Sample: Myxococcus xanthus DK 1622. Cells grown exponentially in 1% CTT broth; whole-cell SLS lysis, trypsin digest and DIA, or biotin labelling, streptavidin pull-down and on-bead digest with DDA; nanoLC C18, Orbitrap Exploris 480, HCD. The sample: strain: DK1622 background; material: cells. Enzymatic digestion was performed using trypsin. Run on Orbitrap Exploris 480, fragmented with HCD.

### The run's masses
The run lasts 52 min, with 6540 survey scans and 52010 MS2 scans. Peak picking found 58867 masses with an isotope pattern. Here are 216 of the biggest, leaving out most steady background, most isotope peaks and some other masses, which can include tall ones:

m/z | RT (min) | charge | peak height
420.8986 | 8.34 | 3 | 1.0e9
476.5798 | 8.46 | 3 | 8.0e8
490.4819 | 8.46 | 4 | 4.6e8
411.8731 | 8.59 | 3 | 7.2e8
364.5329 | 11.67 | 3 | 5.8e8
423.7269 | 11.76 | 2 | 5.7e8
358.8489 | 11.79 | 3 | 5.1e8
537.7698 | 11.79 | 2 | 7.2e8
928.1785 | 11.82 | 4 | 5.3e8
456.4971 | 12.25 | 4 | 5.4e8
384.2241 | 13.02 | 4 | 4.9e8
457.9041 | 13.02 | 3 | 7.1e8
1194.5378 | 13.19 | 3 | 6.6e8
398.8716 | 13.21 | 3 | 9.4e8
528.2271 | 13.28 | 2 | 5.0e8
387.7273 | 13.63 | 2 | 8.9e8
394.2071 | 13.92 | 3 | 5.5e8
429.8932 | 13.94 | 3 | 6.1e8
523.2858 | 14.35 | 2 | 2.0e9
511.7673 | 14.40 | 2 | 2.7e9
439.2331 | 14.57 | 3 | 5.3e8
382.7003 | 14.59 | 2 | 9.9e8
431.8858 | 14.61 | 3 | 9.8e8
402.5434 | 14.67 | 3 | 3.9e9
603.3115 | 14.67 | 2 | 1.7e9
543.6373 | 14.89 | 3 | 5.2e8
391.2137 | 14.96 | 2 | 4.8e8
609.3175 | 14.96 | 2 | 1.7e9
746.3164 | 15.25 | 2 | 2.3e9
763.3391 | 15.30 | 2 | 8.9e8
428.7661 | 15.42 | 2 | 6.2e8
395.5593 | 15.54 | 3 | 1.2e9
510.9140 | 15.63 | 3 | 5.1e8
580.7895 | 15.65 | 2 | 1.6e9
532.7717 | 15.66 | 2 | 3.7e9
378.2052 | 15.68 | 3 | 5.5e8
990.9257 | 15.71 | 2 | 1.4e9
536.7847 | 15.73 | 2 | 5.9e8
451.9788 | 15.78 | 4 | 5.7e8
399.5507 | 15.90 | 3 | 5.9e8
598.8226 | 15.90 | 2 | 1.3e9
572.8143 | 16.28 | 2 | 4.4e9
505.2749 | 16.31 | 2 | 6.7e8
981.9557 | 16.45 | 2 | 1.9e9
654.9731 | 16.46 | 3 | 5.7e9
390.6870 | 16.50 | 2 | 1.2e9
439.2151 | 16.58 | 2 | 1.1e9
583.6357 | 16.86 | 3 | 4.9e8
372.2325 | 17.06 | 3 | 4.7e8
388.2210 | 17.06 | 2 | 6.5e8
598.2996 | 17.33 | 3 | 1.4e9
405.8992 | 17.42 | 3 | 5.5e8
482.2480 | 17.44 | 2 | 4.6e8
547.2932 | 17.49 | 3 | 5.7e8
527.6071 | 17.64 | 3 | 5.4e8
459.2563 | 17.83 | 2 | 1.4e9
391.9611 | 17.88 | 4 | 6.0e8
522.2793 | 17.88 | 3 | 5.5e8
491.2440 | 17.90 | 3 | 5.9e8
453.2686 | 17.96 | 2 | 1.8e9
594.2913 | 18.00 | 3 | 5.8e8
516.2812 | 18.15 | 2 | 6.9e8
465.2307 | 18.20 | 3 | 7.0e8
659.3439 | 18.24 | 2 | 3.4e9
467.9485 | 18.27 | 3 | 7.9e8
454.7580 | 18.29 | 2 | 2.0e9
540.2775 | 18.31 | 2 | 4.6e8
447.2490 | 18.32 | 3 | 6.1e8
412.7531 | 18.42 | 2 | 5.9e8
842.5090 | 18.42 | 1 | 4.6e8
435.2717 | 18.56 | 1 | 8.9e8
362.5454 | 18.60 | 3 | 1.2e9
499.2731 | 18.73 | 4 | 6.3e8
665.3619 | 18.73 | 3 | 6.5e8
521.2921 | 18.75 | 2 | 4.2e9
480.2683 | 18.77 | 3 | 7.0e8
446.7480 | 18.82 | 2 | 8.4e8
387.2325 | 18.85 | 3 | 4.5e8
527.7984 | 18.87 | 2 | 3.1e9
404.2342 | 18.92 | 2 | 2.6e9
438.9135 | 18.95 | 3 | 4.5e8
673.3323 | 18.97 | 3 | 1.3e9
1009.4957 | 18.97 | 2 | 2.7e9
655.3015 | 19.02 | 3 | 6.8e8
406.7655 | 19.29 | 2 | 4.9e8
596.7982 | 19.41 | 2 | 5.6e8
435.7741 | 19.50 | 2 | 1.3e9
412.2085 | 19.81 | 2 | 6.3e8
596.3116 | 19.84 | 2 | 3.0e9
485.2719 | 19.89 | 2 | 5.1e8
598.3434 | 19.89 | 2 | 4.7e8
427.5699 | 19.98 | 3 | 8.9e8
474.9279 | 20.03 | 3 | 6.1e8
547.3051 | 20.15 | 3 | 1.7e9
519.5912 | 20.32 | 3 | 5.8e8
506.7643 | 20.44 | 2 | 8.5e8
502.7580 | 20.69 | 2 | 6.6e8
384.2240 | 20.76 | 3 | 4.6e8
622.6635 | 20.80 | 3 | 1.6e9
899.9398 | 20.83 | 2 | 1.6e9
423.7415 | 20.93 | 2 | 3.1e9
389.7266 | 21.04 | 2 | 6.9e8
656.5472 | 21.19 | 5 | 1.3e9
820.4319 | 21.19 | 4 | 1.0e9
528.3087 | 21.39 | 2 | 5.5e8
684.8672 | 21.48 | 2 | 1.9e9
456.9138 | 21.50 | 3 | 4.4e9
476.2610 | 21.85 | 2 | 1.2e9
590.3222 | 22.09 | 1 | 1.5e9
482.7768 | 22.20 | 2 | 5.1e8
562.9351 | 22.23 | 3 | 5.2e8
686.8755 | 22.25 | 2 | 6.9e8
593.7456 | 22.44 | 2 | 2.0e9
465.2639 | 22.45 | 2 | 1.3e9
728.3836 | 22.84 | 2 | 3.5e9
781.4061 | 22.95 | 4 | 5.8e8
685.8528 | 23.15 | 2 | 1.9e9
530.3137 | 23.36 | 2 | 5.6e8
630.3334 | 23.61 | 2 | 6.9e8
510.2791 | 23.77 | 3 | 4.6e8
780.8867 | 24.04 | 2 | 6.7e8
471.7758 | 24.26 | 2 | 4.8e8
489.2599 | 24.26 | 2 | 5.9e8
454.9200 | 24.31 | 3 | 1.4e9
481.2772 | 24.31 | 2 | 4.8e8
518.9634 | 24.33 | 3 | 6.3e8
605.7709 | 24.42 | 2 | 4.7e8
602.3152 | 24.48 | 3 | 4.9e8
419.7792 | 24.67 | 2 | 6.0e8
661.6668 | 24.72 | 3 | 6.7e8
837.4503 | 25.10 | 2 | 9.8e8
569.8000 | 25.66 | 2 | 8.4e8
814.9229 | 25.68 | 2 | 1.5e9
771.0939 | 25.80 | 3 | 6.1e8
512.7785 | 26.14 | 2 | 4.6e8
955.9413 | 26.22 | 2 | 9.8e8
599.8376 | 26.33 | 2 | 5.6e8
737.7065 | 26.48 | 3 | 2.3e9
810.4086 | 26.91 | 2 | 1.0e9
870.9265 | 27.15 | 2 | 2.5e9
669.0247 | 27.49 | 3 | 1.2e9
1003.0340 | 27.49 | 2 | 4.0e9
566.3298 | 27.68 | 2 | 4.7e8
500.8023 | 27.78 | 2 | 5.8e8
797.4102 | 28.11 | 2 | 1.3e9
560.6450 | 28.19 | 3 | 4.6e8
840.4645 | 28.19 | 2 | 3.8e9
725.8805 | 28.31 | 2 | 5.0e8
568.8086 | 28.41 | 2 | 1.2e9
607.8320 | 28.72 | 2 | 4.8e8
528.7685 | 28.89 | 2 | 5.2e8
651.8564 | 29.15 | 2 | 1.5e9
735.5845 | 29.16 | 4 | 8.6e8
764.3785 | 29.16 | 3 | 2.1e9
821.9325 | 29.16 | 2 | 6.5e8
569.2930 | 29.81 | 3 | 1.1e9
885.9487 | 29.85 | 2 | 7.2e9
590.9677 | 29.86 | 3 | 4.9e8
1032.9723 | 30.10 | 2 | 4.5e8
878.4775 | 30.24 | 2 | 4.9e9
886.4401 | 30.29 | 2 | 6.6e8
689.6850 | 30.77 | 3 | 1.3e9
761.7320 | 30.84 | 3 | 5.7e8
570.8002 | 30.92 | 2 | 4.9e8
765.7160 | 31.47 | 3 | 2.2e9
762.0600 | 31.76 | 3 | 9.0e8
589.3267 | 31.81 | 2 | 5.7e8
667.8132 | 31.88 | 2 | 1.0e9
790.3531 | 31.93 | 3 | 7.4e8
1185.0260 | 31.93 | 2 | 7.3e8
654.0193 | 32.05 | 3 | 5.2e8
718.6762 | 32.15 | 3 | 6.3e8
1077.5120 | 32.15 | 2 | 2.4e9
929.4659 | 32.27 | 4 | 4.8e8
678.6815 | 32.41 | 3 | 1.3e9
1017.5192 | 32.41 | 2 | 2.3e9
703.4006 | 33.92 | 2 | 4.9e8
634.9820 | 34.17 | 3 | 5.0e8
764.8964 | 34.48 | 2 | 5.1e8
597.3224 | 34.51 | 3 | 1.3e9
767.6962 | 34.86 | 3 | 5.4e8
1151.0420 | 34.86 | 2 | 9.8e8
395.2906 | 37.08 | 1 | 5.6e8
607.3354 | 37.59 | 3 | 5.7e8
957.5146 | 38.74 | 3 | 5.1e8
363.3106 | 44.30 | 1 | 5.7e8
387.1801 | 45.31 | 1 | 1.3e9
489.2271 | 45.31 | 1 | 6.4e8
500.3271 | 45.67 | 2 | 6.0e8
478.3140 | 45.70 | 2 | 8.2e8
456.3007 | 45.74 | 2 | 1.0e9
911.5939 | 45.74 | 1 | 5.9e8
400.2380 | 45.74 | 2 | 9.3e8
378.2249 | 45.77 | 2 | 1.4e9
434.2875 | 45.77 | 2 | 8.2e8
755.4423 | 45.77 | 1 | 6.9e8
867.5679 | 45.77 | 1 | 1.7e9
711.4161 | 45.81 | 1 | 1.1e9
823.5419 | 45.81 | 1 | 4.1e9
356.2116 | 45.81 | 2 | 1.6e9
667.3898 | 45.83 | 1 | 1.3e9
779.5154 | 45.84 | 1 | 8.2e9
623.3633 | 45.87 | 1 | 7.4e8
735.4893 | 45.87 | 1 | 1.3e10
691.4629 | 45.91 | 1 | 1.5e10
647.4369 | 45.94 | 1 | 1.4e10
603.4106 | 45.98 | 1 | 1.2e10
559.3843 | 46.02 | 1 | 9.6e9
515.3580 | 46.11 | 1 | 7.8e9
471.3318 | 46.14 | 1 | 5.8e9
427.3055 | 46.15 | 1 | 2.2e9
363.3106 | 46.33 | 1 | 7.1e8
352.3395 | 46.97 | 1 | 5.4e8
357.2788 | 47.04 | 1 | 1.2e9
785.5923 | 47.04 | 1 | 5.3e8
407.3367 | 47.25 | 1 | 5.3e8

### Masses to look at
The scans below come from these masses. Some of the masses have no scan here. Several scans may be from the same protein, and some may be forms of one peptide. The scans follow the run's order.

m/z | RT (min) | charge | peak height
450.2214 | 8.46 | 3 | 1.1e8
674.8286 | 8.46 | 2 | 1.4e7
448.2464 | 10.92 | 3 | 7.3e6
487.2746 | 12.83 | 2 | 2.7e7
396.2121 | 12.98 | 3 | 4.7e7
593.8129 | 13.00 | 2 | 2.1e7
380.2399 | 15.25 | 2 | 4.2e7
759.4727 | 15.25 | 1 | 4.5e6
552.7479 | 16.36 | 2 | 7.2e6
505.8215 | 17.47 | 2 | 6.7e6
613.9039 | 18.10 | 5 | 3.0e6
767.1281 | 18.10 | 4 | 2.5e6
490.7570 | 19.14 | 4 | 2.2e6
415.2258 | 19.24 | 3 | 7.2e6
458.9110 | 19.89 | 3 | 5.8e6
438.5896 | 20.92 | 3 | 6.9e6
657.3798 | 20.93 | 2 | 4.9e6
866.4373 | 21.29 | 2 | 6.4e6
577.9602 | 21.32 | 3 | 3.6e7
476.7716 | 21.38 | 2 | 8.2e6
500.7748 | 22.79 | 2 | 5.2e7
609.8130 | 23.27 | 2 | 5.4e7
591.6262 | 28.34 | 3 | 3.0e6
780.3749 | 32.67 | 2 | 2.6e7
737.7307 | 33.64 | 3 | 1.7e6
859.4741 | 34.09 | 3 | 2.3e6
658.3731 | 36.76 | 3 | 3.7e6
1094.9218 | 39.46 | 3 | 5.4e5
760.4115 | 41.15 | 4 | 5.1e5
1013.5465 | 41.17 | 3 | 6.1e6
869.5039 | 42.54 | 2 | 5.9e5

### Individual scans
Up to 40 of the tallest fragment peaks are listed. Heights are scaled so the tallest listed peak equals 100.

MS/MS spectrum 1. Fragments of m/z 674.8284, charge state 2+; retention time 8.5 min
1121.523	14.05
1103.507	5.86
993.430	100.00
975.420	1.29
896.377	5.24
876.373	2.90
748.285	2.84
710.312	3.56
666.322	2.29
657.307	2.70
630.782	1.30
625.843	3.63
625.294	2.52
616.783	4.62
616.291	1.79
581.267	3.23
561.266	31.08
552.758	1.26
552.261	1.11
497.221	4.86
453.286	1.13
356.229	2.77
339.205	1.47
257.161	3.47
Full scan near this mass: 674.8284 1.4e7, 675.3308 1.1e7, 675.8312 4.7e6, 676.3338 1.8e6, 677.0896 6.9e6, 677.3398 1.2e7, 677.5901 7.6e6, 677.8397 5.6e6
Proposed peptide: VQKPGEEGYDAR, secure
Protein: Peptidase, U32 family (MXAN_5839, Q1D047)
Annotation:
- y_5, 581.267
- y_6, 710.312
- y_8, 896.377
- y_9, 993.430
- y_9^2+, 497.221
- y_10, 1121.523
- y_10^2+, 561.266
- y_11^2+, 625.294
- b_3, 356.229
- b_4, 453.286
- b_10, 1103.507
- b_10^2+, 552.261
- y_9-H2O, 975.420
- y_10-NH3^2+, 552.758
- y_11-H2O^2+, 616.291
- y_11-NH3^2+, 616.783
- b_3-NH3, 339.205
- parent-NH3^2+, 666.322
- QK internal, 257.161

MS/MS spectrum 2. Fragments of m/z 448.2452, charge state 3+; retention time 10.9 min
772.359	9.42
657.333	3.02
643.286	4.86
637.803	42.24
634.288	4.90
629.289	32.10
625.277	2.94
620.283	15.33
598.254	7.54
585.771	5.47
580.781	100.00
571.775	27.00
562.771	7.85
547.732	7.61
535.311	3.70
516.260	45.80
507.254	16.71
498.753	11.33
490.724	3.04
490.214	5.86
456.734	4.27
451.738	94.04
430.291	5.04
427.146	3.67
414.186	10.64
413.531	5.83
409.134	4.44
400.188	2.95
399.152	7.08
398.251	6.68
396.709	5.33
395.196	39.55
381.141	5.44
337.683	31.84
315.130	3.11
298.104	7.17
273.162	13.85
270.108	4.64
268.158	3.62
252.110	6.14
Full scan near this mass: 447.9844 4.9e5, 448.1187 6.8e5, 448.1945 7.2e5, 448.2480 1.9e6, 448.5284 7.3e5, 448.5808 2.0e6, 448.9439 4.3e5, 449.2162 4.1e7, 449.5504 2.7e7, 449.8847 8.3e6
Proposed peptide: RAAVHEQFGVTK, probable
Protein: Peptidase, U32 family (MXAN_5839, Q1D047)
Annotation:
- b_4, 398.251
- b_5, 535.311
- b_5^2+, 268.158
- b_7^2+, 396.709
- b_9^2+, 498.753

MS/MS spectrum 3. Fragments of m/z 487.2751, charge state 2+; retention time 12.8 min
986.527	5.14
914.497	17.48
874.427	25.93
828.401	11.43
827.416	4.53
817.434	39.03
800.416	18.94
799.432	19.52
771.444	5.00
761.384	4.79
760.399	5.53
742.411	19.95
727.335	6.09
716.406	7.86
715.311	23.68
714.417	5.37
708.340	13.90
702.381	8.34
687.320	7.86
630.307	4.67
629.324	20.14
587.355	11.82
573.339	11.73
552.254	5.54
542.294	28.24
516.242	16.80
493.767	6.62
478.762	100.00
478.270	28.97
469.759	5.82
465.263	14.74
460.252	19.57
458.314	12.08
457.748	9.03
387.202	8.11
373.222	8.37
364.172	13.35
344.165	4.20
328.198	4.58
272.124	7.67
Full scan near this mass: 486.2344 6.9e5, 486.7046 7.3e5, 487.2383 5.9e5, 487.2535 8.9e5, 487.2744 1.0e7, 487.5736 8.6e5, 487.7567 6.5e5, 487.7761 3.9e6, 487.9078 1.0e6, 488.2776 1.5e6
Proposed peptide: RTEELLGR, secure
Protein: Peptidase, U32 family (MXAN_5839, Q1D047)
Annotation:
- y_4, 458.314
- y_5, 587.355
- y_6, 716.406
- y_7, 817.434
- b_3, 387.202
- b_4, 516.242
- b_5, 629.324
- b_6, 742.411
- b_7, 799.432
- y_3-NH3, 328.198
- y_7-NH3, 800.416
- a_6, 714.417
- parent-H2O^2+, 478.270
- parent-NH3^2+, 478.762

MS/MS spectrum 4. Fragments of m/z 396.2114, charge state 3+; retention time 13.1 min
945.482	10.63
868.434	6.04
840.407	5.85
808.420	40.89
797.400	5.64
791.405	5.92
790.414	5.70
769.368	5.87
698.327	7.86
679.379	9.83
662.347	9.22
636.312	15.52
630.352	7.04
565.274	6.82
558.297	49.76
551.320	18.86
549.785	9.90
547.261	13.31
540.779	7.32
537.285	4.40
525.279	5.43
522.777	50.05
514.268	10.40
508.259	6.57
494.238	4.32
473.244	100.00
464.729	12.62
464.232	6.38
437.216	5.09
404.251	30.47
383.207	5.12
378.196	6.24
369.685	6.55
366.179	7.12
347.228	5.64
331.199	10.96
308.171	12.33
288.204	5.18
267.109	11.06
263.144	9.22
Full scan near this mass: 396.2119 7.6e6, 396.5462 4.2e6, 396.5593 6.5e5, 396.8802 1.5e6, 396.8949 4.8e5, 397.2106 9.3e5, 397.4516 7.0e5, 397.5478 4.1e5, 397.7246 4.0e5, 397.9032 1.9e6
Proposed peptide: AAVHEQFGVTK, secure
Protein: Peptidase, U32 family (MXAN_5839, Q1D047)
Annotation:
- y_3, 347.228
- y_4, 404.251
- y_5, 551.320
- y_6, 679.379
- y_7, 808.420
- y_8, 945.482
- y_8^2+, 473.244
- y_9^2+, 522.777
- y_10^2+, 558.297
- b_6, 636.312
- b_8, 840.407
- y_6-NH3, 662.347
- y_7-H2O, 790.414
- y_8-NH3^2+, 464.729
- y_9-NH3^2+, 514.268
- y_10-NH3^2+, 549.785
- HE internal, 267.109
- AVH internal, 308.171
- VHE internal, 366.179
- AVHE internal, 437.216
- VHEQ internal, 494.238

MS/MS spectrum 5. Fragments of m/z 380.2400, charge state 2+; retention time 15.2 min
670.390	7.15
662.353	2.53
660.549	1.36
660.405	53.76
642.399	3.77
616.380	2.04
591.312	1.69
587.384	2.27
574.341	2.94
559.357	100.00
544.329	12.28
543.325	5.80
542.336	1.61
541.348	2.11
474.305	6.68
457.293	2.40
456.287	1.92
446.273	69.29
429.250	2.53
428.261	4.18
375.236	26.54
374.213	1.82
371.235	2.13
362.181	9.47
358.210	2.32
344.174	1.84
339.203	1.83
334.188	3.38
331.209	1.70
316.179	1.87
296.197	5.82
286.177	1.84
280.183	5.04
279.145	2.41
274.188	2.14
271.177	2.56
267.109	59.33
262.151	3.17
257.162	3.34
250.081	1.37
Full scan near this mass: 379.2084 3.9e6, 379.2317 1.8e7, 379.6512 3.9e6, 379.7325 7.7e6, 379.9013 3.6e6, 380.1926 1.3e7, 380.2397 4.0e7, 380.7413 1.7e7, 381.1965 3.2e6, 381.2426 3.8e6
Proposed peptide: VTIATVR, probable
Protein: Peptidase, U32 family (MXAN_5839, Q1D047)
Annotation:
- y_2, 274.188
- y_3, 375.236
- y_4, 446.273
- y_5, 559.357
- y_5^2+, 280.183
- y_6, 660.405
- y_2-NH3, 257.162
- y_3-NH3, 358.210
- y_4-H2O, 428.261
- y_4-NH3, 429.250
- y_5-H2O, 541.348
- y_5-NH3, 542.336
- y_5-H2O^2+, 271.177
- y_6-H2O, 642.399
- b_3-H2O, 296.197
- parent-H2O^2+, 371.235
- TIA internal, 286.177

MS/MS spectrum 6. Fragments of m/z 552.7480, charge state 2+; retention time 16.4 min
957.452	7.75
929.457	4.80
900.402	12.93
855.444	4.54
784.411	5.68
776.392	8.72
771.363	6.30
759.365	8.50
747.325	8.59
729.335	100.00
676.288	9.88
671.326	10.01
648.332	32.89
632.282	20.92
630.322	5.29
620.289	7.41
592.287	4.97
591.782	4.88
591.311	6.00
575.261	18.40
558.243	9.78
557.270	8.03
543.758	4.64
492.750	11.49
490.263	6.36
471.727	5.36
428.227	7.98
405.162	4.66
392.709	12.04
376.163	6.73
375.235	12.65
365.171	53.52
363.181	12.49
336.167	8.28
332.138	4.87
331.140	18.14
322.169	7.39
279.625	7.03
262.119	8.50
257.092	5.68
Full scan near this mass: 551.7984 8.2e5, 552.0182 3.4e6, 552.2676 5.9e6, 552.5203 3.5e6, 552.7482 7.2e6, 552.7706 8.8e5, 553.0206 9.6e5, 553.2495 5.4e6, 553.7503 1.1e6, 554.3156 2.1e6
Proposed peptide: GFGNPGPDMGR, secure
Protein: Peptidase, U32 family (MXAN_5839, Q1D047)
Annotation:
- y_3, 363.181
- y_5, 575.261
- y_6, 632.282
- y_7, 729.335
- y_7^2+, 365.171
- y_9, 900.402
- b_3, 262.119
- b_4, 376.163

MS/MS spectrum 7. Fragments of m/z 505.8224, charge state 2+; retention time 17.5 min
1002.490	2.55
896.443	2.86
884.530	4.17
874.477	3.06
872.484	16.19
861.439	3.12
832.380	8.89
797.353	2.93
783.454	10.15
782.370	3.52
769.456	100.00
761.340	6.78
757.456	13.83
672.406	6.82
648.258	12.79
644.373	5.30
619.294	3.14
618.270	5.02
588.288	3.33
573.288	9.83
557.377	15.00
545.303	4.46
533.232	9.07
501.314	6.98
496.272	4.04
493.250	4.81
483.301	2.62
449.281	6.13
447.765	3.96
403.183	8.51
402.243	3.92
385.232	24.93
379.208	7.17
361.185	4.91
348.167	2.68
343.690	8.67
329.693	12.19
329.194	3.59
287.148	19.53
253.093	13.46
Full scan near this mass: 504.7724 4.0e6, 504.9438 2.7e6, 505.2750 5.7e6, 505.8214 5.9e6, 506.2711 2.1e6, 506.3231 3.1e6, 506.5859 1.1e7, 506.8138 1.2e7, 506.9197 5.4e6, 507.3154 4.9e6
Proposed peptide: LKPDAVLVR, secure
Protein: Peptidase, U32 family (MXAN_5839, Q1D047)
Annotation:
- y_5, 557.377
- y_6, 672.406
- y_7, 769.456
- y_7^2+, 385.232
- y_8^2+, 449.281
Likely co-fragmented peptide: HGAHLGIALDGDADR, charge 3, m/z 506.59; its peaks: y_3 361.185, b_4 403.183, y_5 533.232, b_6 573.288, y_6 648.258, y_7 761.340, y_8 832.380, y_10 1002.490

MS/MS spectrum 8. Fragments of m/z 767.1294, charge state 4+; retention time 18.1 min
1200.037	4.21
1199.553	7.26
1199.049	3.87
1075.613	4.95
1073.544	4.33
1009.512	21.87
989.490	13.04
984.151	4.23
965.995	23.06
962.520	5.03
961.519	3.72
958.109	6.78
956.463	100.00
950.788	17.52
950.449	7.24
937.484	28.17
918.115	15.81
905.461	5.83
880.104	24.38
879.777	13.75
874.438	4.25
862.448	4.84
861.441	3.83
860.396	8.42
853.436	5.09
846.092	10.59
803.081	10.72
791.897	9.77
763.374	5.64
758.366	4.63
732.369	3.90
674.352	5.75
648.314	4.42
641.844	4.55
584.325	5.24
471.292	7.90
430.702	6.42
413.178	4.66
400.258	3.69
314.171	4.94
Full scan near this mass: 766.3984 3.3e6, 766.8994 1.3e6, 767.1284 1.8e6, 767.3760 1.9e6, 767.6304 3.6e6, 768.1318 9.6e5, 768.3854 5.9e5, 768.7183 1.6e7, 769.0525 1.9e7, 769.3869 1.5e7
Proposed peptide: VVDDTEGRPWTGGLGQDDEKARPDAPVGK, probable
Protein: Peptidase, U32 family (MXAN_5839, Q1D047)
Annotation:
- y_4, 400.258
- y_5, 471.292
- y_11^2+, 584.325
- y_12^2+, 641.844
- y_14^2+, 763.374
- y_15^2+, 791.897
- y_18^2+, 905.461
- y_23^3+, 803.081
- y_24^3+, 846.092
- y_25^3+, 879.777
- y_26^3+, 918.115
- y_27^3+, 956.463
- y_28^3+, 989.490
- b_3, 314.171
- b_12-H2O^2+, 648.314
- y_25^3+ isotope, 880.104

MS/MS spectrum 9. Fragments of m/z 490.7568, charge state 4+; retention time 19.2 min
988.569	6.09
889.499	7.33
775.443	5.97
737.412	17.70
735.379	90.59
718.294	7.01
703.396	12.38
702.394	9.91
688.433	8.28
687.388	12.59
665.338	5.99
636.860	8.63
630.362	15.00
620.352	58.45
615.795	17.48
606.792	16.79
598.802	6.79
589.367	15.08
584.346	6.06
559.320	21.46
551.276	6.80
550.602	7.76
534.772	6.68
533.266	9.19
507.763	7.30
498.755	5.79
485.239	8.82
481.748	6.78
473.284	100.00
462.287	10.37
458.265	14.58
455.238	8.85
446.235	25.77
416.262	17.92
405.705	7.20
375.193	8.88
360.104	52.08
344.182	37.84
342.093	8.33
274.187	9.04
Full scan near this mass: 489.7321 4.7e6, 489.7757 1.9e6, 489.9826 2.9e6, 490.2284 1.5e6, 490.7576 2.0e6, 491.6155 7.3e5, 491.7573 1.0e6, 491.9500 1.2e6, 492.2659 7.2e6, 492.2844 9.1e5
Proposed peptide: ARGGHVYSVSSEVALAEAR selected as M+1, probable
Protein: Peptidase, U32 family (MXAN_5839, Q1D047)
Annotation:
- y_3, 375.193
- y_4, 446.235
- y_5, 559.320
- y_6, 630.362
- b_10^2+, 507.763
- b_11^2+, 551.276
- b_12^2+, 615.795
- b_13^2+, 665.338
- b_8-H2O^2+, 405.705
- b_9-H2O^2+, 455.238
- b_10-H2O^2+, 498.755
- b_12-H2O^2+, 606.792

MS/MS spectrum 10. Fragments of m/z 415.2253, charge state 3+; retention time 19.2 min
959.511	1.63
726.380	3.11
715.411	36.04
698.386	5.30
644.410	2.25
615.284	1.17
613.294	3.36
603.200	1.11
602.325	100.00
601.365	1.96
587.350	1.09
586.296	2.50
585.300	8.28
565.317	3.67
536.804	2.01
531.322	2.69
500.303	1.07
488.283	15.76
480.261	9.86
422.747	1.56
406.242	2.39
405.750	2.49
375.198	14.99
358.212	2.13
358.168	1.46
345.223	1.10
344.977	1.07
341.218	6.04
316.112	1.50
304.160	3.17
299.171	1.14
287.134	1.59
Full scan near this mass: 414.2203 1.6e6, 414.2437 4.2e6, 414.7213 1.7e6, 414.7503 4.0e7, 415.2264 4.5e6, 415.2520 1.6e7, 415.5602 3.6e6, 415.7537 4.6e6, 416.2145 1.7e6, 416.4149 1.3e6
Proposed peptide: GGGIDEALLRDK, uncertain; or GGGLDEALLRDK, uncertain
The I/L forms fit the peaks equally well.
Protein: Peptidase, U32 family (MXAN_5839, Q1D047)
Annotation, assuming the first:
- y_4, 531.322
- y_5, 644.410
- y_7^2+, 422.747
- y_8, 959.511
- y_8^2+, 480.261
- y_9^2+, 536.804
- y_10^2+, 565.317
- y_11-NH3^2+, 585.300
Likely co-fragmented peptide: ILNLAER, charge 2, m/z 414.75; its peaks: y_2 304.160, b_3 341.218, y_3 375.198, y_4 488.283, y_5 602.325, y_6 715.411

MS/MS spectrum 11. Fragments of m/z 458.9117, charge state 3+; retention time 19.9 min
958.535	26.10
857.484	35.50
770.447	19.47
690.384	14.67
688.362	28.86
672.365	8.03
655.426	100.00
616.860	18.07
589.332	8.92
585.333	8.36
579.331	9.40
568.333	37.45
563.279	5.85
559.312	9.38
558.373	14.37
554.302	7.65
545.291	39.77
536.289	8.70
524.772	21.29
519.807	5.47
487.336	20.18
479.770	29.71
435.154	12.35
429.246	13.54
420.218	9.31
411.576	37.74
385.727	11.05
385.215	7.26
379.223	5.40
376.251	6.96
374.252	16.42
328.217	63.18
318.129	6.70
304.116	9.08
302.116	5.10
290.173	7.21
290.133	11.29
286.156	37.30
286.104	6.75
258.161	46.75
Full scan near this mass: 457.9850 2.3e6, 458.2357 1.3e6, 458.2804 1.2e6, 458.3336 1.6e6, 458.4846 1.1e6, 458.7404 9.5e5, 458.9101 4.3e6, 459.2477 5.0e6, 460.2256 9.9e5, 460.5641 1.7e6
Proposed peptide: VWMTSDPALAKR, secure
Protein: Peptidase, U32 family (MXAN_5839, Q1D047)
Annotation:
- y_3, 374.252
- y_4, 487.336
- y_5, 558.373
- y_6, 655.426
- y_6^2+, 328.217
- y_7, 770.447
- y_7^2+, 385.727
- y_8, 857.484
- y_8^2+, 429.246
- y_9, 958.535
- y_9^2+, 479.770
- y_10^2+, 545.291
- b_2, 286.156
- y_10-H2O^2+, 536.289
- a_2, 258.161
- TSD-H2O internal, 286.104
- WM-CO internal, 290.133
- TSD internal, 304.116
- WM internal, 318.129
- MTSD internal, 435.154

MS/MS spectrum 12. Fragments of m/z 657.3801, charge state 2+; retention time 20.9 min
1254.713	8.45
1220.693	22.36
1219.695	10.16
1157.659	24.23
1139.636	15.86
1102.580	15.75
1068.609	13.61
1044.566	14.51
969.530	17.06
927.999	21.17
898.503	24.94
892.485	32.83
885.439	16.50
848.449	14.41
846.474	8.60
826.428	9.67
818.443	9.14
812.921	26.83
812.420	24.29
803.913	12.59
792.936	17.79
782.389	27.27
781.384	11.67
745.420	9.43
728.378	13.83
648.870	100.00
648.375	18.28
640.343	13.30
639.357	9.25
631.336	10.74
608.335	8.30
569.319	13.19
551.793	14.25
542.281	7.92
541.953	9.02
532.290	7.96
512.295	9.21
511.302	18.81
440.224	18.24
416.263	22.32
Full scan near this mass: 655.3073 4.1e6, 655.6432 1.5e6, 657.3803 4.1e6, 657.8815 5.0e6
Proposed peptide: RLVAELSEAVAR, secure
Protein: Peptidase, U32 family (MXAN_5839, Q1D047)
Annotation:
- y_4, 416.263
- y_7, 745.420
- y_10, 1044.566
- y_11, 1157.659
- b_8, 898.503
- b_9, 969.530
- b_10, 1068.609
- b_11, 1139.636
- parent-H2O^2+, 648.375
- parent-NH3^2+, 648.870

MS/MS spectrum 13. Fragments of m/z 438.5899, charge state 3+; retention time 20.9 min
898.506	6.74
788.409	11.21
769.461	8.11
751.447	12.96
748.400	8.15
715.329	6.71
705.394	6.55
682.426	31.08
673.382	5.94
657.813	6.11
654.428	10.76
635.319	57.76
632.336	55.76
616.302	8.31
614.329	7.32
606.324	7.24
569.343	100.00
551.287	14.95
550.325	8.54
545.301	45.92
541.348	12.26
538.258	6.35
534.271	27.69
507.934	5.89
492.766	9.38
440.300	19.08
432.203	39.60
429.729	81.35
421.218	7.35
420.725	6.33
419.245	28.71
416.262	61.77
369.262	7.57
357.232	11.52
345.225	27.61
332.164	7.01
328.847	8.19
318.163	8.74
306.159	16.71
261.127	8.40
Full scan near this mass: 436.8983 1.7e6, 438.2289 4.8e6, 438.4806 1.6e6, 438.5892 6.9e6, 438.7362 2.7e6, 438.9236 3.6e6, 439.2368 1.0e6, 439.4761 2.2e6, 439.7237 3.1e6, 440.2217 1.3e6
Proposed peptide: RLVAELSEAVAR, secure
Protein: Peptidase, U32 family (MXAN_5839, Q1D047)
Annotation:
- y_3, 345.225
- y_4, 416.262
- y_5, 545.301
- y_6, 632.336
- b_3, 369.262
- b_4, 440.300
- b_5, 569.343
- b_6, 682.426
- b_7, 769.461
- b_8, 898.506
- y_6-H2O, 614.329
- b_7-H2O, 751.447
- a_5, 541.348
- a_6, 654.428

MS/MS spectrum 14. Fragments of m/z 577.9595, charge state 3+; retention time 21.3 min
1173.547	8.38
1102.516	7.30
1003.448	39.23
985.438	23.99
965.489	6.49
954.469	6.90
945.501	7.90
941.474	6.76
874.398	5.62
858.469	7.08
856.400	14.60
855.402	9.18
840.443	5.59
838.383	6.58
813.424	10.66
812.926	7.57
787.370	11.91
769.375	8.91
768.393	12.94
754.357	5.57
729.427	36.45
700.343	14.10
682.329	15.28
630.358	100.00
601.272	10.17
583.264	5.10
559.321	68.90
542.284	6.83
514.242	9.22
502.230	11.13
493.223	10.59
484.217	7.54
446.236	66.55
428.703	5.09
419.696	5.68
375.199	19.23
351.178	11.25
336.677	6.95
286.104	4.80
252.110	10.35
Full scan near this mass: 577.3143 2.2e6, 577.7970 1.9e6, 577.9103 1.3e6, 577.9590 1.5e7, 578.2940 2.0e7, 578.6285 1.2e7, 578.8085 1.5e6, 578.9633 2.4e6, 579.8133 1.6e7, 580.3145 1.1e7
Proposed peptide: GGHVYSVSSEVALAEAR, secure
Protein: Peptidase, U32 family (MXAN_5839, Q1D047)
Annotation:
- y_3, 375.199
- y_4, 446.236
- y_5, 559.321
- y_6, 630.358
- y_7, 729.427
- y_8, 858.469
- y_9, 945.501
- b_3, 252.110
- b_4, 351.178
- b_5, 514.242
- b_6, 601.272
- b_7, 700.343
- b_8, 787.370
- b_9, 874.398
- b_10, 1003.448
- b_10^2+, 502.230
- b_11, 1102.516
- b_12, 1173.547
- b_6-H2O, 583.264
- b_7-H2O, 682.329
- b_9-H2O, 856.400
- b_9-H2O^2+, 428.703
- b_10-H2O, 985.438
- b_10-H2O^2+, 493.223

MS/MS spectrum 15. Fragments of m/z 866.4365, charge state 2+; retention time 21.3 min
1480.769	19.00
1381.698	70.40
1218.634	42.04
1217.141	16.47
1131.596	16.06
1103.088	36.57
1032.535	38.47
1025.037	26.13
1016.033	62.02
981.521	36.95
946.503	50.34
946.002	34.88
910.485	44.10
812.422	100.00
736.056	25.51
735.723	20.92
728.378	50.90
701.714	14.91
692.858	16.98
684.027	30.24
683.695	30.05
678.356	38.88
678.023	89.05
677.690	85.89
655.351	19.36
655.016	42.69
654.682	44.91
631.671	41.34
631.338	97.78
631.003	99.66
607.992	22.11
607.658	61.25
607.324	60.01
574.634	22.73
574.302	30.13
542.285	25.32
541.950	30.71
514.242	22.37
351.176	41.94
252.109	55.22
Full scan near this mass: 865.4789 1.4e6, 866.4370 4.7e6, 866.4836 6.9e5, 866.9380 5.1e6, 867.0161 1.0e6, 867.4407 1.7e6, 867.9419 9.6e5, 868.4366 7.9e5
Same neutral mass as scan 14, in a different charge state and at about the same time. Shared peaks include scan 14's b_3, b_4 and b_5.
Proposed peptide: GGHVYSVSSEVALAEAR, probable
Protein: Peptidase, U32 family (MXAN_5839, Q1D047)
Annotation:
- y_10, 1032.535
- y_11, 1131.596
- y_12, 1218.634
- y_13, 1381.698
- y_14, 1480.769
- b_3, 252.109
- b_4, 351.176
- b_5, 514.242

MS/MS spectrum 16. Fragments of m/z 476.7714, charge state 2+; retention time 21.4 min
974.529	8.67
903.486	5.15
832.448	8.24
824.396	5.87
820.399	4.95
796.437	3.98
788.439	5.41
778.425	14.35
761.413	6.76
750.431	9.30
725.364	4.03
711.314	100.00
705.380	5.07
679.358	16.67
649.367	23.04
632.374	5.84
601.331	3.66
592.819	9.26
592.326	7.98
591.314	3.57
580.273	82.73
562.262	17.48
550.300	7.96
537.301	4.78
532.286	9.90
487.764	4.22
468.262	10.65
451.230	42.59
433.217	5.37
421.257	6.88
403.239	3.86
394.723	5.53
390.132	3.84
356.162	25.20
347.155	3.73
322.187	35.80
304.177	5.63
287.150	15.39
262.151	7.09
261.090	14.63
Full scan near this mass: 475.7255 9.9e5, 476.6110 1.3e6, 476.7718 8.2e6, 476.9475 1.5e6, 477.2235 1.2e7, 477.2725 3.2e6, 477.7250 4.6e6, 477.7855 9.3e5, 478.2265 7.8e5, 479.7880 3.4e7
Proposed peptide: FRVEFVR, secure
Protein: Peptidase, U32 family (MXAN_5839, Q1D047)
Annotation:
- y_3, 421.257
- y_4, 550.300
- y_5, 649.367
- b_2, 304.177
- b_4, 532.286
- b_5, 679.358
- b_6, 778.425
- y_6-NH3, 788.439
- y_6-NH3^2+, 394.723
- b_2-NH3, 287.150
- a_6, 750.431
- parent-NH3^2+, 468.262
Likely co-fragmented peptide: LLQVAAAESELRK, charge 3, m/z 476.61; its peaks: y_5 632.374, y_6 761.413, y_7 832.448, y_8 903.486, y_9 974.529

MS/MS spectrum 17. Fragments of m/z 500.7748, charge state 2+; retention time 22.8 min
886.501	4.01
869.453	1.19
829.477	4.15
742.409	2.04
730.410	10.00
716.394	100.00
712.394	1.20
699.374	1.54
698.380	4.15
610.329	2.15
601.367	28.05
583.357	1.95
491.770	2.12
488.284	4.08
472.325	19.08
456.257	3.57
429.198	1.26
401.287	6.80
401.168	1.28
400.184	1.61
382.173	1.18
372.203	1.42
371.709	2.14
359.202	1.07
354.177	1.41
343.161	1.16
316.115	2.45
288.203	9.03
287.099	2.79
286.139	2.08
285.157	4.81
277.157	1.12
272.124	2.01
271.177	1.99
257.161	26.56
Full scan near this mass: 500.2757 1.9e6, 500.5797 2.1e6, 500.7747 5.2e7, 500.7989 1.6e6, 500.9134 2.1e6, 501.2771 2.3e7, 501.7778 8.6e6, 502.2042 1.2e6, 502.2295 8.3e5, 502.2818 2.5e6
Proposed peptide: GGGIDEALLR, uncertain; or GGGLDEALLR, uncertain
The I/L forms fit the peaks equally well.
Protein: Peptidase, U32 family (MXAN_5839, Q1D047)
Annotation, assuming the first:
- y_2, 288.203
- y_3, 401.287
- y_4, 472.325
- y_5, 601.367
- y_6, 716.394
- y_7, 829.477
- y_8, 886.501
- b_4, 285.157
- b_5, 400.184
- y_2-NH3, 271.177
- y_5-H2O, 583.357
- y_6-H2O, 698.380
- y_6-NH3, 699.374
- b_5-H2O, 382.173
- a_4, 257.161
- parent-H2O^2+, 491.770
- GID internal, 286.139
- DEA internal, 316.115
- GGID internal, 343.161
- IDEA internal, 429.198

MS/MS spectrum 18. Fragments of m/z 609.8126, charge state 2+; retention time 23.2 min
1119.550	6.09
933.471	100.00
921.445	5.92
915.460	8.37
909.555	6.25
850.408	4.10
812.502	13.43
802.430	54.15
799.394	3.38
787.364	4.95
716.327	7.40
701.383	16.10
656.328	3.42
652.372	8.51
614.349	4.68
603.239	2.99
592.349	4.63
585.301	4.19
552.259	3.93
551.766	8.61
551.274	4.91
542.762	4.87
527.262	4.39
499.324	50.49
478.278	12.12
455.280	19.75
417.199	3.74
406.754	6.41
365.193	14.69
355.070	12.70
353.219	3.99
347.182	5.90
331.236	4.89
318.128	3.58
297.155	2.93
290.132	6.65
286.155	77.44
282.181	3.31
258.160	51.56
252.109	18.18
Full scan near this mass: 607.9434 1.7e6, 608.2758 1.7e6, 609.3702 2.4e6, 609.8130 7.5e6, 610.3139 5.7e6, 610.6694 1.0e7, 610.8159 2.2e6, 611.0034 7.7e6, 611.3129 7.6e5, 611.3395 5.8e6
Compared with scan 11, this peptide measures about 156.10 Da lighter. The peaks in common include that scan's b_2. Moved by the same mass: that scan's y_4 to 331.236 (y_3 here), y_6 to 499.324 (y_5 here), y_7 to 614.349 (y_6 here), y_8 to 701.383 (y_7 here), y_9 to 802.430 (y_8 here).
Proposed peptide: VWMTSDPALAK, secure
Protein: Peptidase, U32 family (MXAN_5839, Q1D047)
Annotation:
- y_3, 331.236
- y_5, 499.324
- y_6, 614.349
- y_7, 701.383
- y_8, 802.430
- y_9, 933.471
- y_10, 1119.550
- b_2, 286.155
- b_3, 417.199
- y_9-H2O, 915.460
- y_10-H2O^2+, 551.274
- y_10-NH3^2+, 551.766
- a_2, 258.160
- PAL internal, 282.181
- WM-CO internal, 290.132
- WM internal, 318.128
- PALA internal, 353.219
Likely co-fragmented peptide: VPAQMPPEAPPELVAKR, charge 3, m/z 610.67; its peaks: b_5 527.262, y_7 812.502, b_8 850.408, y_8 909.555, b_9 921.445

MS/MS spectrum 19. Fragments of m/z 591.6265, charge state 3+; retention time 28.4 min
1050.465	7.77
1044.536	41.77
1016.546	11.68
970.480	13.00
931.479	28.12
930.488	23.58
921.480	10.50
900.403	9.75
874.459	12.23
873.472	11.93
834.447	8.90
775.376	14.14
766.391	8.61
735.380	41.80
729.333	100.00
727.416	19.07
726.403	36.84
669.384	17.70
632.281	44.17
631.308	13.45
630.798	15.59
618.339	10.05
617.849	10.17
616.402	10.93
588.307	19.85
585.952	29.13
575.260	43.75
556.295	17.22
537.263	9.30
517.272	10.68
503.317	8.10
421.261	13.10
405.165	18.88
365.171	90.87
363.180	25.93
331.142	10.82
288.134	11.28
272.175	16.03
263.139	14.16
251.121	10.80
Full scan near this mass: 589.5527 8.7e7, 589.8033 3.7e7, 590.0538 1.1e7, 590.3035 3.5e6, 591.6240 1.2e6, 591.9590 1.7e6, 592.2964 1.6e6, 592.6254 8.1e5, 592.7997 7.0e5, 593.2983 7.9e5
Against scan 6, the neutral mass is about 668.38 Da heavier. The peaks in common include that scan's y_3, y_5, y_6, y_7, y_7^2+ and y_9. Moved by the same mass: scan 6's b_3 to 930.488 (b_9 here), b_4 to 1044.536 (b_10 here).
Proposed peptide: GRGWVLGFGNPGPDMGR, secure
Protein: Peptidase, U32 family (MXAN_5839, Q1D047)
Annotation:
- y_3, 363.180
- y_5, 575.260
- y_5^2+, 288.134
- y_6, 632.281
- y_7, 729.333
- y_7^2+, 365.171
- y_9, 900.403
- b_5, 556.295
- b_6, 669.384
- b_7, 726.403
- b_8, 873.472
- b_9, 930.488
- b_10, 1044.536
- a_10, 1016.546
- parent-NH3^3+, 585.952

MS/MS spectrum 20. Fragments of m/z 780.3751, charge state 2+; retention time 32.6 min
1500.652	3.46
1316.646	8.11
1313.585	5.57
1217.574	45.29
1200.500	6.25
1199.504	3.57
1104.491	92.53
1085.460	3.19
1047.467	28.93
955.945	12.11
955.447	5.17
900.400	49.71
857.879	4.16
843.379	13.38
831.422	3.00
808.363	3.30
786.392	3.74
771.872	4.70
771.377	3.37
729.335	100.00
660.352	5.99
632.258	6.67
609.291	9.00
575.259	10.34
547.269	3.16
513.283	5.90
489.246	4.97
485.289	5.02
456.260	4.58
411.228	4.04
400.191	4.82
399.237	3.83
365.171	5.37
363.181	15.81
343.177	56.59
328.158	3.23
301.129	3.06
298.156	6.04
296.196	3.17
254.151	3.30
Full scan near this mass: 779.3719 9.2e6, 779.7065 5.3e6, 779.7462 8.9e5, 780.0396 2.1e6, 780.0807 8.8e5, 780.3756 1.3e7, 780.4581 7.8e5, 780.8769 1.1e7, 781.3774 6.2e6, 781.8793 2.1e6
Compared with scan 19, the neutral mass is about 213.12 Da lighter. Recurring here: that scan's y_3, y_5, y_7, y_7^2+ and y_9. Shifted by that mass: that scan's b_5 to 343.177 (b_3 here), b_6 to 456.260 (b_4 here), b_7 to 513.283 (b_5 here), b_8 to 660.352 (b_6 here), b_10 to 831.422 (b_8 here).
Proposed peptide: GWVLGFGNPGPDMGR, secure
Protein: Peptidase, U32 family (MXAN_5839, Q1D047)
Annotation:
- y_3, 363.181
- y_5, 575.259
- y_7, 729.335
- y_7^2+, 365.171
- y_8, 843.379
- y_9, 900.400
- y_10, 1047.467
- y_11, 1104.491
- y_12, 1217.574
- y_12^2+, 609.291
- y_13, 1316.646
- b_3, 343.177
- b_4, 456.260
- b_5, 513.283
- b_6, 660.352
- b_8, 831.422
- a_5, 485.289
- parent-H2O^2+, 771.377
- WVL internal, 399.237
- parent-H2O^2+ isotope, 771.872

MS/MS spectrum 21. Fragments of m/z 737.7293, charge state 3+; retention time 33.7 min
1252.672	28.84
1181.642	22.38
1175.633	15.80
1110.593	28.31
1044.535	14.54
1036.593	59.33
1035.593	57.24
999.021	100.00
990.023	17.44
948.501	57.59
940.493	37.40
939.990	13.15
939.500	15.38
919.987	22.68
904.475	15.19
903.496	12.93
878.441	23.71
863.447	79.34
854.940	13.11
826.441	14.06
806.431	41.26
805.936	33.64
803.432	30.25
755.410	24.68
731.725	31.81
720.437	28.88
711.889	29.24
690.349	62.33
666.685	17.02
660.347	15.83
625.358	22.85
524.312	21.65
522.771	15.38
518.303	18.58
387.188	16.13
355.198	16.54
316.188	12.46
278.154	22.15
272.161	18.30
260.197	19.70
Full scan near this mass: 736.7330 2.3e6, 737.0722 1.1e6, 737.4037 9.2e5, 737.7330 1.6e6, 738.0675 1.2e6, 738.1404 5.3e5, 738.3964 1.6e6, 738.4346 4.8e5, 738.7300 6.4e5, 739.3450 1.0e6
Proposed peptide: TLTGLDTSGLAAGLHLPVSEMK, secure
Protein: Peptidase, U32 family (MXAN_5839, Q1D047)
Annotation:
- y_2, 278.154
- y_6, 690.349
- y_7, 803.432
- y_8, 940.493
- y_10, 1110.593
- y_11, 1181.642
- y_12, 1252.672
- y_14^2+, 711.889
- y_15^2+, 755.410
- y_16^2+, 805.936
- y_17^2+, 863.447
- y_18^2+, 919.987
- y_19^2+, 948.501
- y_20^2+, 999.021
- b_3, 316.188
- y_17-NH3^2+, 854.940
- y_19-H2O^2+, 939.500
- y_19-NH3^2+, 939.990
- y_20-H2O^2+, 990.023
- b_4-H2O, 355.198
- parent-H2O^3+, 731.725
- LTG internal, 272.161
- TGLD internal, 387.188
- y_16^2+ isotope, 806.431

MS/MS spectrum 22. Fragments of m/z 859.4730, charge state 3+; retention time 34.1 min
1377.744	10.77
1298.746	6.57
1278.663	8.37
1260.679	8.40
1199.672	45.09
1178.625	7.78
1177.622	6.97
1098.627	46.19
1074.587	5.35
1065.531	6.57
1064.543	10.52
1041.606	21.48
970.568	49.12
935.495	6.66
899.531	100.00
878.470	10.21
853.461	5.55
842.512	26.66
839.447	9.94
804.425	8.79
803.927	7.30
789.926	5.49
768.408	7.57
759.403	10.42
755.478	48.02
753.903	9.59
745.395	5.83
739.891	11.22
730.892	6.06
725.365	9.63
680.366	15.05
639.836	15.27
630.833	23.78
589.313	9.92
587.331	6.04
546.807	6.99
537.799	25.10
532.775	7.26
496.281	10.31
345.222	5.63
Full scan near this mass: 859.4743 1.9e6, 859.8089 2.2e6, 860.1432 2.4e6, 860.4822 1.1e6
Proposed peptide: GEPEGRVPLELTVTGAAGSPLTVLGR, secure
Protein: Peptidase, U32 family (MXAN_5839, Q1D047)
Annotation:
- y_3, 345.222
- y_7, 755.478
- y_8, 842.512
- y_9, 899.531
- y_10, 970.568
- y_11, 1041.606
- y_12, 1098.627
- y_13, 1199.672
- y_14, 1298.746
- b_7, 725.365
- b_9, 935.495
- b_10, 1064.543
- b_10^2+, 532.775
- b_11, 1177.622
- b_11^2+, 589.313
- b_12, 1278.663
- b_12^2+, 639.836
- b_13, 1377.744
- b_14^2+, 739.891
- b_15^2+, 768.408
- b_16^2+, 803.927
- b_17^2+, 839.447
- b_12-H2O^2+, 630.833
- b_13-H2O^2+, 680.366
- b_14-H2O^2+, 730.892
- b_15-H2O^2+, 759.403
- parent-H2O^3+, 853.461
- b_16^2+ isotope, 804.425
- b_11 isotope, 1178.625

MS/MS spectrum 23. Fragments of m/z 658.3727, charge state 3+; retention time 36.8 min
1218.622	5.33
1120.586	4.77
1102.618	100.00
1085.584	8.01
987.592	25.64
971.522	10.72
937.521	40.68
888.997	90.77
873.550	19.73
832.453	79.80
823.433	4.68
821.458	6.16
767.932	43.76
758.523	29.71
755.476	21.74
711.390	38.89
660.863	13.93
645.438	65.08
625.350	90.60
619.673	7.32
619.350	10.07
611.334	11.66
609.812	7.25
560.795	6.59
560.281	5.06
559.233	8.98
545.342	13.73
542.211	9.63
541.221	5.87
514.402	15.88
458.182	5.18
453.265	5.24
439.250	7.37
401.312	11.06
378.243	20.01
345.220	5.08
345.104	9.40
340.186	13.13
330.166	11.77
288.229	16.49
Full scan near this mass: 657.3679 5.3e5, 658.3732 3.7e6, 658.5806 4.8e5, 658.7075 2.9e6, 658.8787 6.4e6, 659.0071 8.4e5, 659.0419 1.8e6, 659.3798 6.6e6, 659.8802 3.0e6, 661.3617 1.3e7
Proposed peptide: unidentified

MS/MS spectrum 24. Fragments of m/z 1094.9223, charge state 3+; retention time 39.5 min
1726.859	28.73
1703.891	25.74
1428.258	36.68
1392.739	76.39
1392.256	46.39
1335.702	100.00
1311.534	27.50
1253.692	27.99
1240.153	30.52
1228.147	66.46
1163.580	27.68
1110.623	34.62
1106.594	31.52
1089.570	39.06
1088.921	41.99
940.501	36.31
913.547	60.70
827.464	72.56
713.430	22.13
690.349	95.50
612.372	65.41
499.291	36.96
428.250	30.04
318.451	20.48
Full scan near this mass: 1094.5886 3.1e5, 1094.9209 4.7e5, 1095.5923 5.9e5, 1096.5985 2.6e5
Proposed peptide: DKLAALGGTPFTLTGLDTSGLAAGLHLPVSEMK selected as M+1, uncertain
Protein: Peptidase, U32 family (MXAN_5839, Q1D047), if the peptide is right
Annotation:
- y_6, 690.349
- y_8, 940.501
- y_24^2+, 1228.147
- y_27^2+, 1335.702
- y_28^2+, 1392.256
- b_4, 428.250
- b_5, 499.291
- b_6, 612.372
- b_9, 827.464
- b_26^2+, 1240.153
- b_24-NH3^2+, 1106.594
- parent-NH3^3+, 1088.921

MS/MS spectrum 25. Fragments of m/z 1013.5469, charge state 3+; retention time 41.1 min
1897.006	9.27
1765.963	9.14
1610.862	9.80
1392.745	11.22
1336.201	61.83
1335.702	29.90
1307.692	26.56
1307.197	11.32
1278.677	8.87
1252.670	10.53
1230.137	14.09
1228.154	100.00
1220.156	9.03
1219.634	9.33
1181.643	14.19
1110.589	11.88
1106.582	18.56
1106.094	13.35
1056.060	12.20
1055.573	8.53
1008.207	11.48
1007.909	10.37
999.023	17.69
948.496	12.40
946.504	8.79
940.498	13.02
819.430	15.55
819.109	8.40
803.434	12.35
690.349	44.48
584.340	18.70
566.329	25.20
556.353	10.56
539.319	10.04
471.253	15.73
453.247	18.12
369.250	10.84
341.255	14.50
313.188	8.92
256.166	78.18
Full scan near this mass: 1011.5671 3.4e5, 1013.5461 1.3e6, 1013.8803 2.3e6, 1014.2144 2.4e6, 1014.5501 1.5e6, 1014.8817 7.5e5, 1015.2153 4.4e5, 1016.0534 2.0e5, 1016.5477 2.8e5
Relative to scan 21, this peptide measures about 827.45 Da heavier. Recurring here: that scan's y_6, y_7, y_8, y_10, y_11, y_12, y_19^2+ and y_20^2+.
Proposed peptide: LAALGGTPFTLTGLDTSGLAAGLHLPVSEMK, secure
Protein: Peptidase, U32 family (MXAN_5839, Q1D047)
Annotation:
- y_6, 690.349
- y_7, 803.434
- y_8, 940.498
- y_10, 1110.589
- y_11, 1181.643
- y_12, 1252.670
- y_16, 1610.862
- y_19^2+, 948.496
- y_20^2+, 999.023
- y_21^2+, 1055.573
- y_22^2+, 1106.094
- y_24^2+, 1228.154
- y_25^2+, 1278.677
- y_26^2+, 1307.197
- y_27^2+, 1335.702
- b_3, 256.166
- b_4, 369.250
- b_7, 584.340
- y_24-NH3^2+, 1219.634
- b_7-H2O, 566.329
- a_4, 341.255
- AALG internal, 313.188
- y_26^2+ isotope, 1307.692
- y_27^2+ isotope, 1336.201

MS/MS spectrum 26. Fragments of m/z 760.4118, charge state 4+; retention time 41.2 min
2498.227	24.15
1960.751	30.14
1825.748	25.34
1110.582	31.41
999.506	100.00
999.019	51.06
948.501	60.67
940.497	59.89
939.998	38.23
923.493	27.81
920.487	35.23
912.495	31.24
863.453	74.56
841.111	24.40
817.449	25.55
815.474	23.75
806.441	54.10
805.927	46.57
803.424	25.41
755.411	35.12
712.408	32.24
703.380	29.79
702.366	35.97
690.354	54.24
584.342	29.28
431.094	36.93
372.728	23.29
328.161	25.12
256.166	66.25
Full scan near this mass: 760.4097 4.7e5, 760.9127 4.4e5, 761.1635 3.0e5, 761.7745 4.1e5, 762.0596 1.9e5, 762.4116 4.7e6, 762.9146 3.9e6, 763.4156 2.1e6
Same neutral mass as scan 25, in a different charge state and at about the same time. Recurring here: that scan's b_3, b_7, y_6, y_7, y_8, y_10, y_19^2+ and y_20^2+.
Proposed peptide: LAALGGTPFTLTGLDTSGLAAGLHLPVSEMK, probable
Protein: Peptidase, U32 family (MXAN_5839, Q1D047)
Annotation:
- y_6, 690.354
- y_7, 803.424
- y_8, 940.497
- y_10, 1110.582
- y_15^2+, 755.411
- y_16^2+, 805.927
- y_17^2+, 863.453
- y_19^2+, 948.501
- y_20^2+, 999.019
- b_3, 256.166
- b_7, 584.342
- y_14-NH3^2+, 703.380
- y_19-NH3^2+, 939.998

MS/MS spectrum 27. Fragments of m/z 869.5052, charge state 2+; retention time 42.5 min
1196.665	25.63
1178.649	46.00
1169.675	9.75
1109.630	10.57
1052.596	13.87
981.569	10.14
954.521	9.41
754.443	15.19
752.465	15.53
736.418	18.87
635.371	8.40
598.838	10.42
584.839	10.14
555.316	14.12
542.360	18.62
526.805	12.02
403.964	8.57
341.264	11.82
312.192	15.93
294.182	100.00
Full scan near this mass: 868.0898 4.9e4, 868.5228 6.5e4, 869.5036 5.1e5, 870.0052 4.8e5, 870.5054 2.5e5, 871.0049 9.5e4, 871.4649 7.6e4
Proposed peptide: VPLELTVTGAAGSPLTVL, probable
Protein: Peptidase, U32 family (MXAN_5839, Q1D047)
Annotation:
- y_5, 542.360
- b_7, 752.465
- b_10, 981.569
- b_12, 1109.630
- b_13, 1196.665
- b_13-H2O, 1178.649
- PLT-H2O internal, 294.182
- PLT internal, 312.192

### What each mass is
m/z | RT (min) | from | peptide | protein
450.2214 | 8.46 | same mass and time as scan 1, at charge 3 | VQKPGEEGYDAR | Peptidase, U32 family (Q1D047)
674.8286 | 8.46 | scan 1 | VQKPGEEGYDAR | Peptidase, U32 family (Q1D047)
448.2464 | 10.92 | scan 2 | RAAVHEQFGVTK | Peptidase, U32 family (Q1D047)
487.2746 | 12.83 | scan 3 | RTEELLGR | Peptidase, U32 family (Q1D047)
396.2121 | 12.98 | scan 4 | AAVHEQFGVTK | Peptidase, U32 family (Q1D047)
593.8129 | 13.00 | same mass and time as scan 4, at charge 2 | AAVHEQFGVTK | Peptidase, U32 family (Q1D047)
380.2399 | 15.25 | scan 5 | VTIATVR | Peptidase, U32 family (Q1D047)
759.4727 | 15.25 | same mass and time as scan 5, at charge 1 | VTIATVR | Peptidase, U32 family (Q1D047)
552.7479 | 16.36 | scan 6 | GFGNPGPDMGR | Peptidase, U32 family (Q1D047)
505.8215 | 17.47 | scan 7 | LKPDAVLVR | Peptidase, U32 family (Q1D047)
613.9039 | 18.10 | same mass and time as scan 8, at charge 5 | VVDDTEGRPWTGGLGQDDEKARPDAPVGK | Peptidase, U32 family (Q1D047)
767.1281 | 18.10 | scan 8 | VVDDTEGRPWTGGLGQDDEKARPDAPVGK | Peptidase, U32 family (Q1D047)
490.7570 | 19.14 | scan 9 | ARGGHVYSVSSEVALAEAR selected as M+1 | Peptidase, U32 family (Q1D047)
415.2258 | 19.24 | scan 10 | GGGIDEALLRDK (I or L uncertain) | Peptidase, U32 family (Q1D047)
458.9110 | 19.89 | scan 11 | VWMTSDPALAKR | Peptidase, U32 family (Q1D047)
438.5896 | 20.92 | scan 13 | RLVAELSEAVAR | Peptidase, U32 family (Q1D047)
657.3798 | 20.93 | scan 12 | RLVAELSEAVAR | Peptidase, U32 family (Q1D047)
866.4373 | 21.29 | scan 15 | GGHVYSVSSEVALAEAR | Peptidase, U32 family (Q1D047)
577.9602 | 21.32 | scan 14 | GGHVYSVSSEVALAEAR | Peptidase, U32 family (Q1D047)
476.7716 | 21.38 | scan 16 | FRVEFVR | Peptidase, U32 family (Q1D047)
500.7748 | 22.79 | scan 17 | GGGIDEALLR (I or L uncertain) | Peptidase, U32 family (Q1D047)
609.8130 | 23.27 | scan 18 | VWMTSDPALAK | Peptidase, U32 family (Q1D047)
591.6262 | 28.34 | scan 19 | GRGWVLGFGNPGPDMGR | Peptidase, U32 family (Q1D047)
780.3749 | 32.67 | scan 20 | GWVLGFGNPGPDMGR | Peptidase, U32 family (Q1D047)
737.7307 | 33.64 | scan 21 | TLTGLDTSGLAAGLHLPVSEMK | Peptidase, U32 family (Q1D047)
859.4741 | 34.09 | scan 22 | GEPEGRVPLELTVTGAAGSPLTVLGR | Peptidase, U32 family (Q1D047)
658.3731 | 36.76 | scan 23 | not assigned | -
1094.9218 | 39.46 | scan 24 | DKLAALGGTPFTLTGLDTSGLAAGLHLPVSEMK selected as M+1 (uncertain) | Peptidase, U32 family (Q1D047), if the peptide is right
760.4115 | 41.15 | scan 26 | LAALGGTPFTLTGLDTSGLAAGLHLPVSEMK | Peptidase, U32 family (Q1D047)
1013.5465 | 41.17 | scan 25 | LAALGGTPFTLTGLDTSGLAAGLHLPVSEMK | Peptidase, U32 family (Q1D047)
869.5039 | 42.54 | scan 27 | VPLELTVTGAAGSPLTVL | Peptidase, U32 family (Q1D047)

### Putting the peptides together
- Scans 1, 2, 3, 4, 5, 6, 7, 8, 9, 10, 11, 12, 13, 14, 15, 16, 17, 18, 19, 20, 21, 22, 25, 26 and 27: 22 peptides of Peptidase, U32 family (MXAN_5839, Q1D047). These scans cover residues 333-361, 408-424, 431-537, 542-553, 633-651, 655-663, 818-824 and 853-864 of its 878 residues. Scan 24 may belong here too.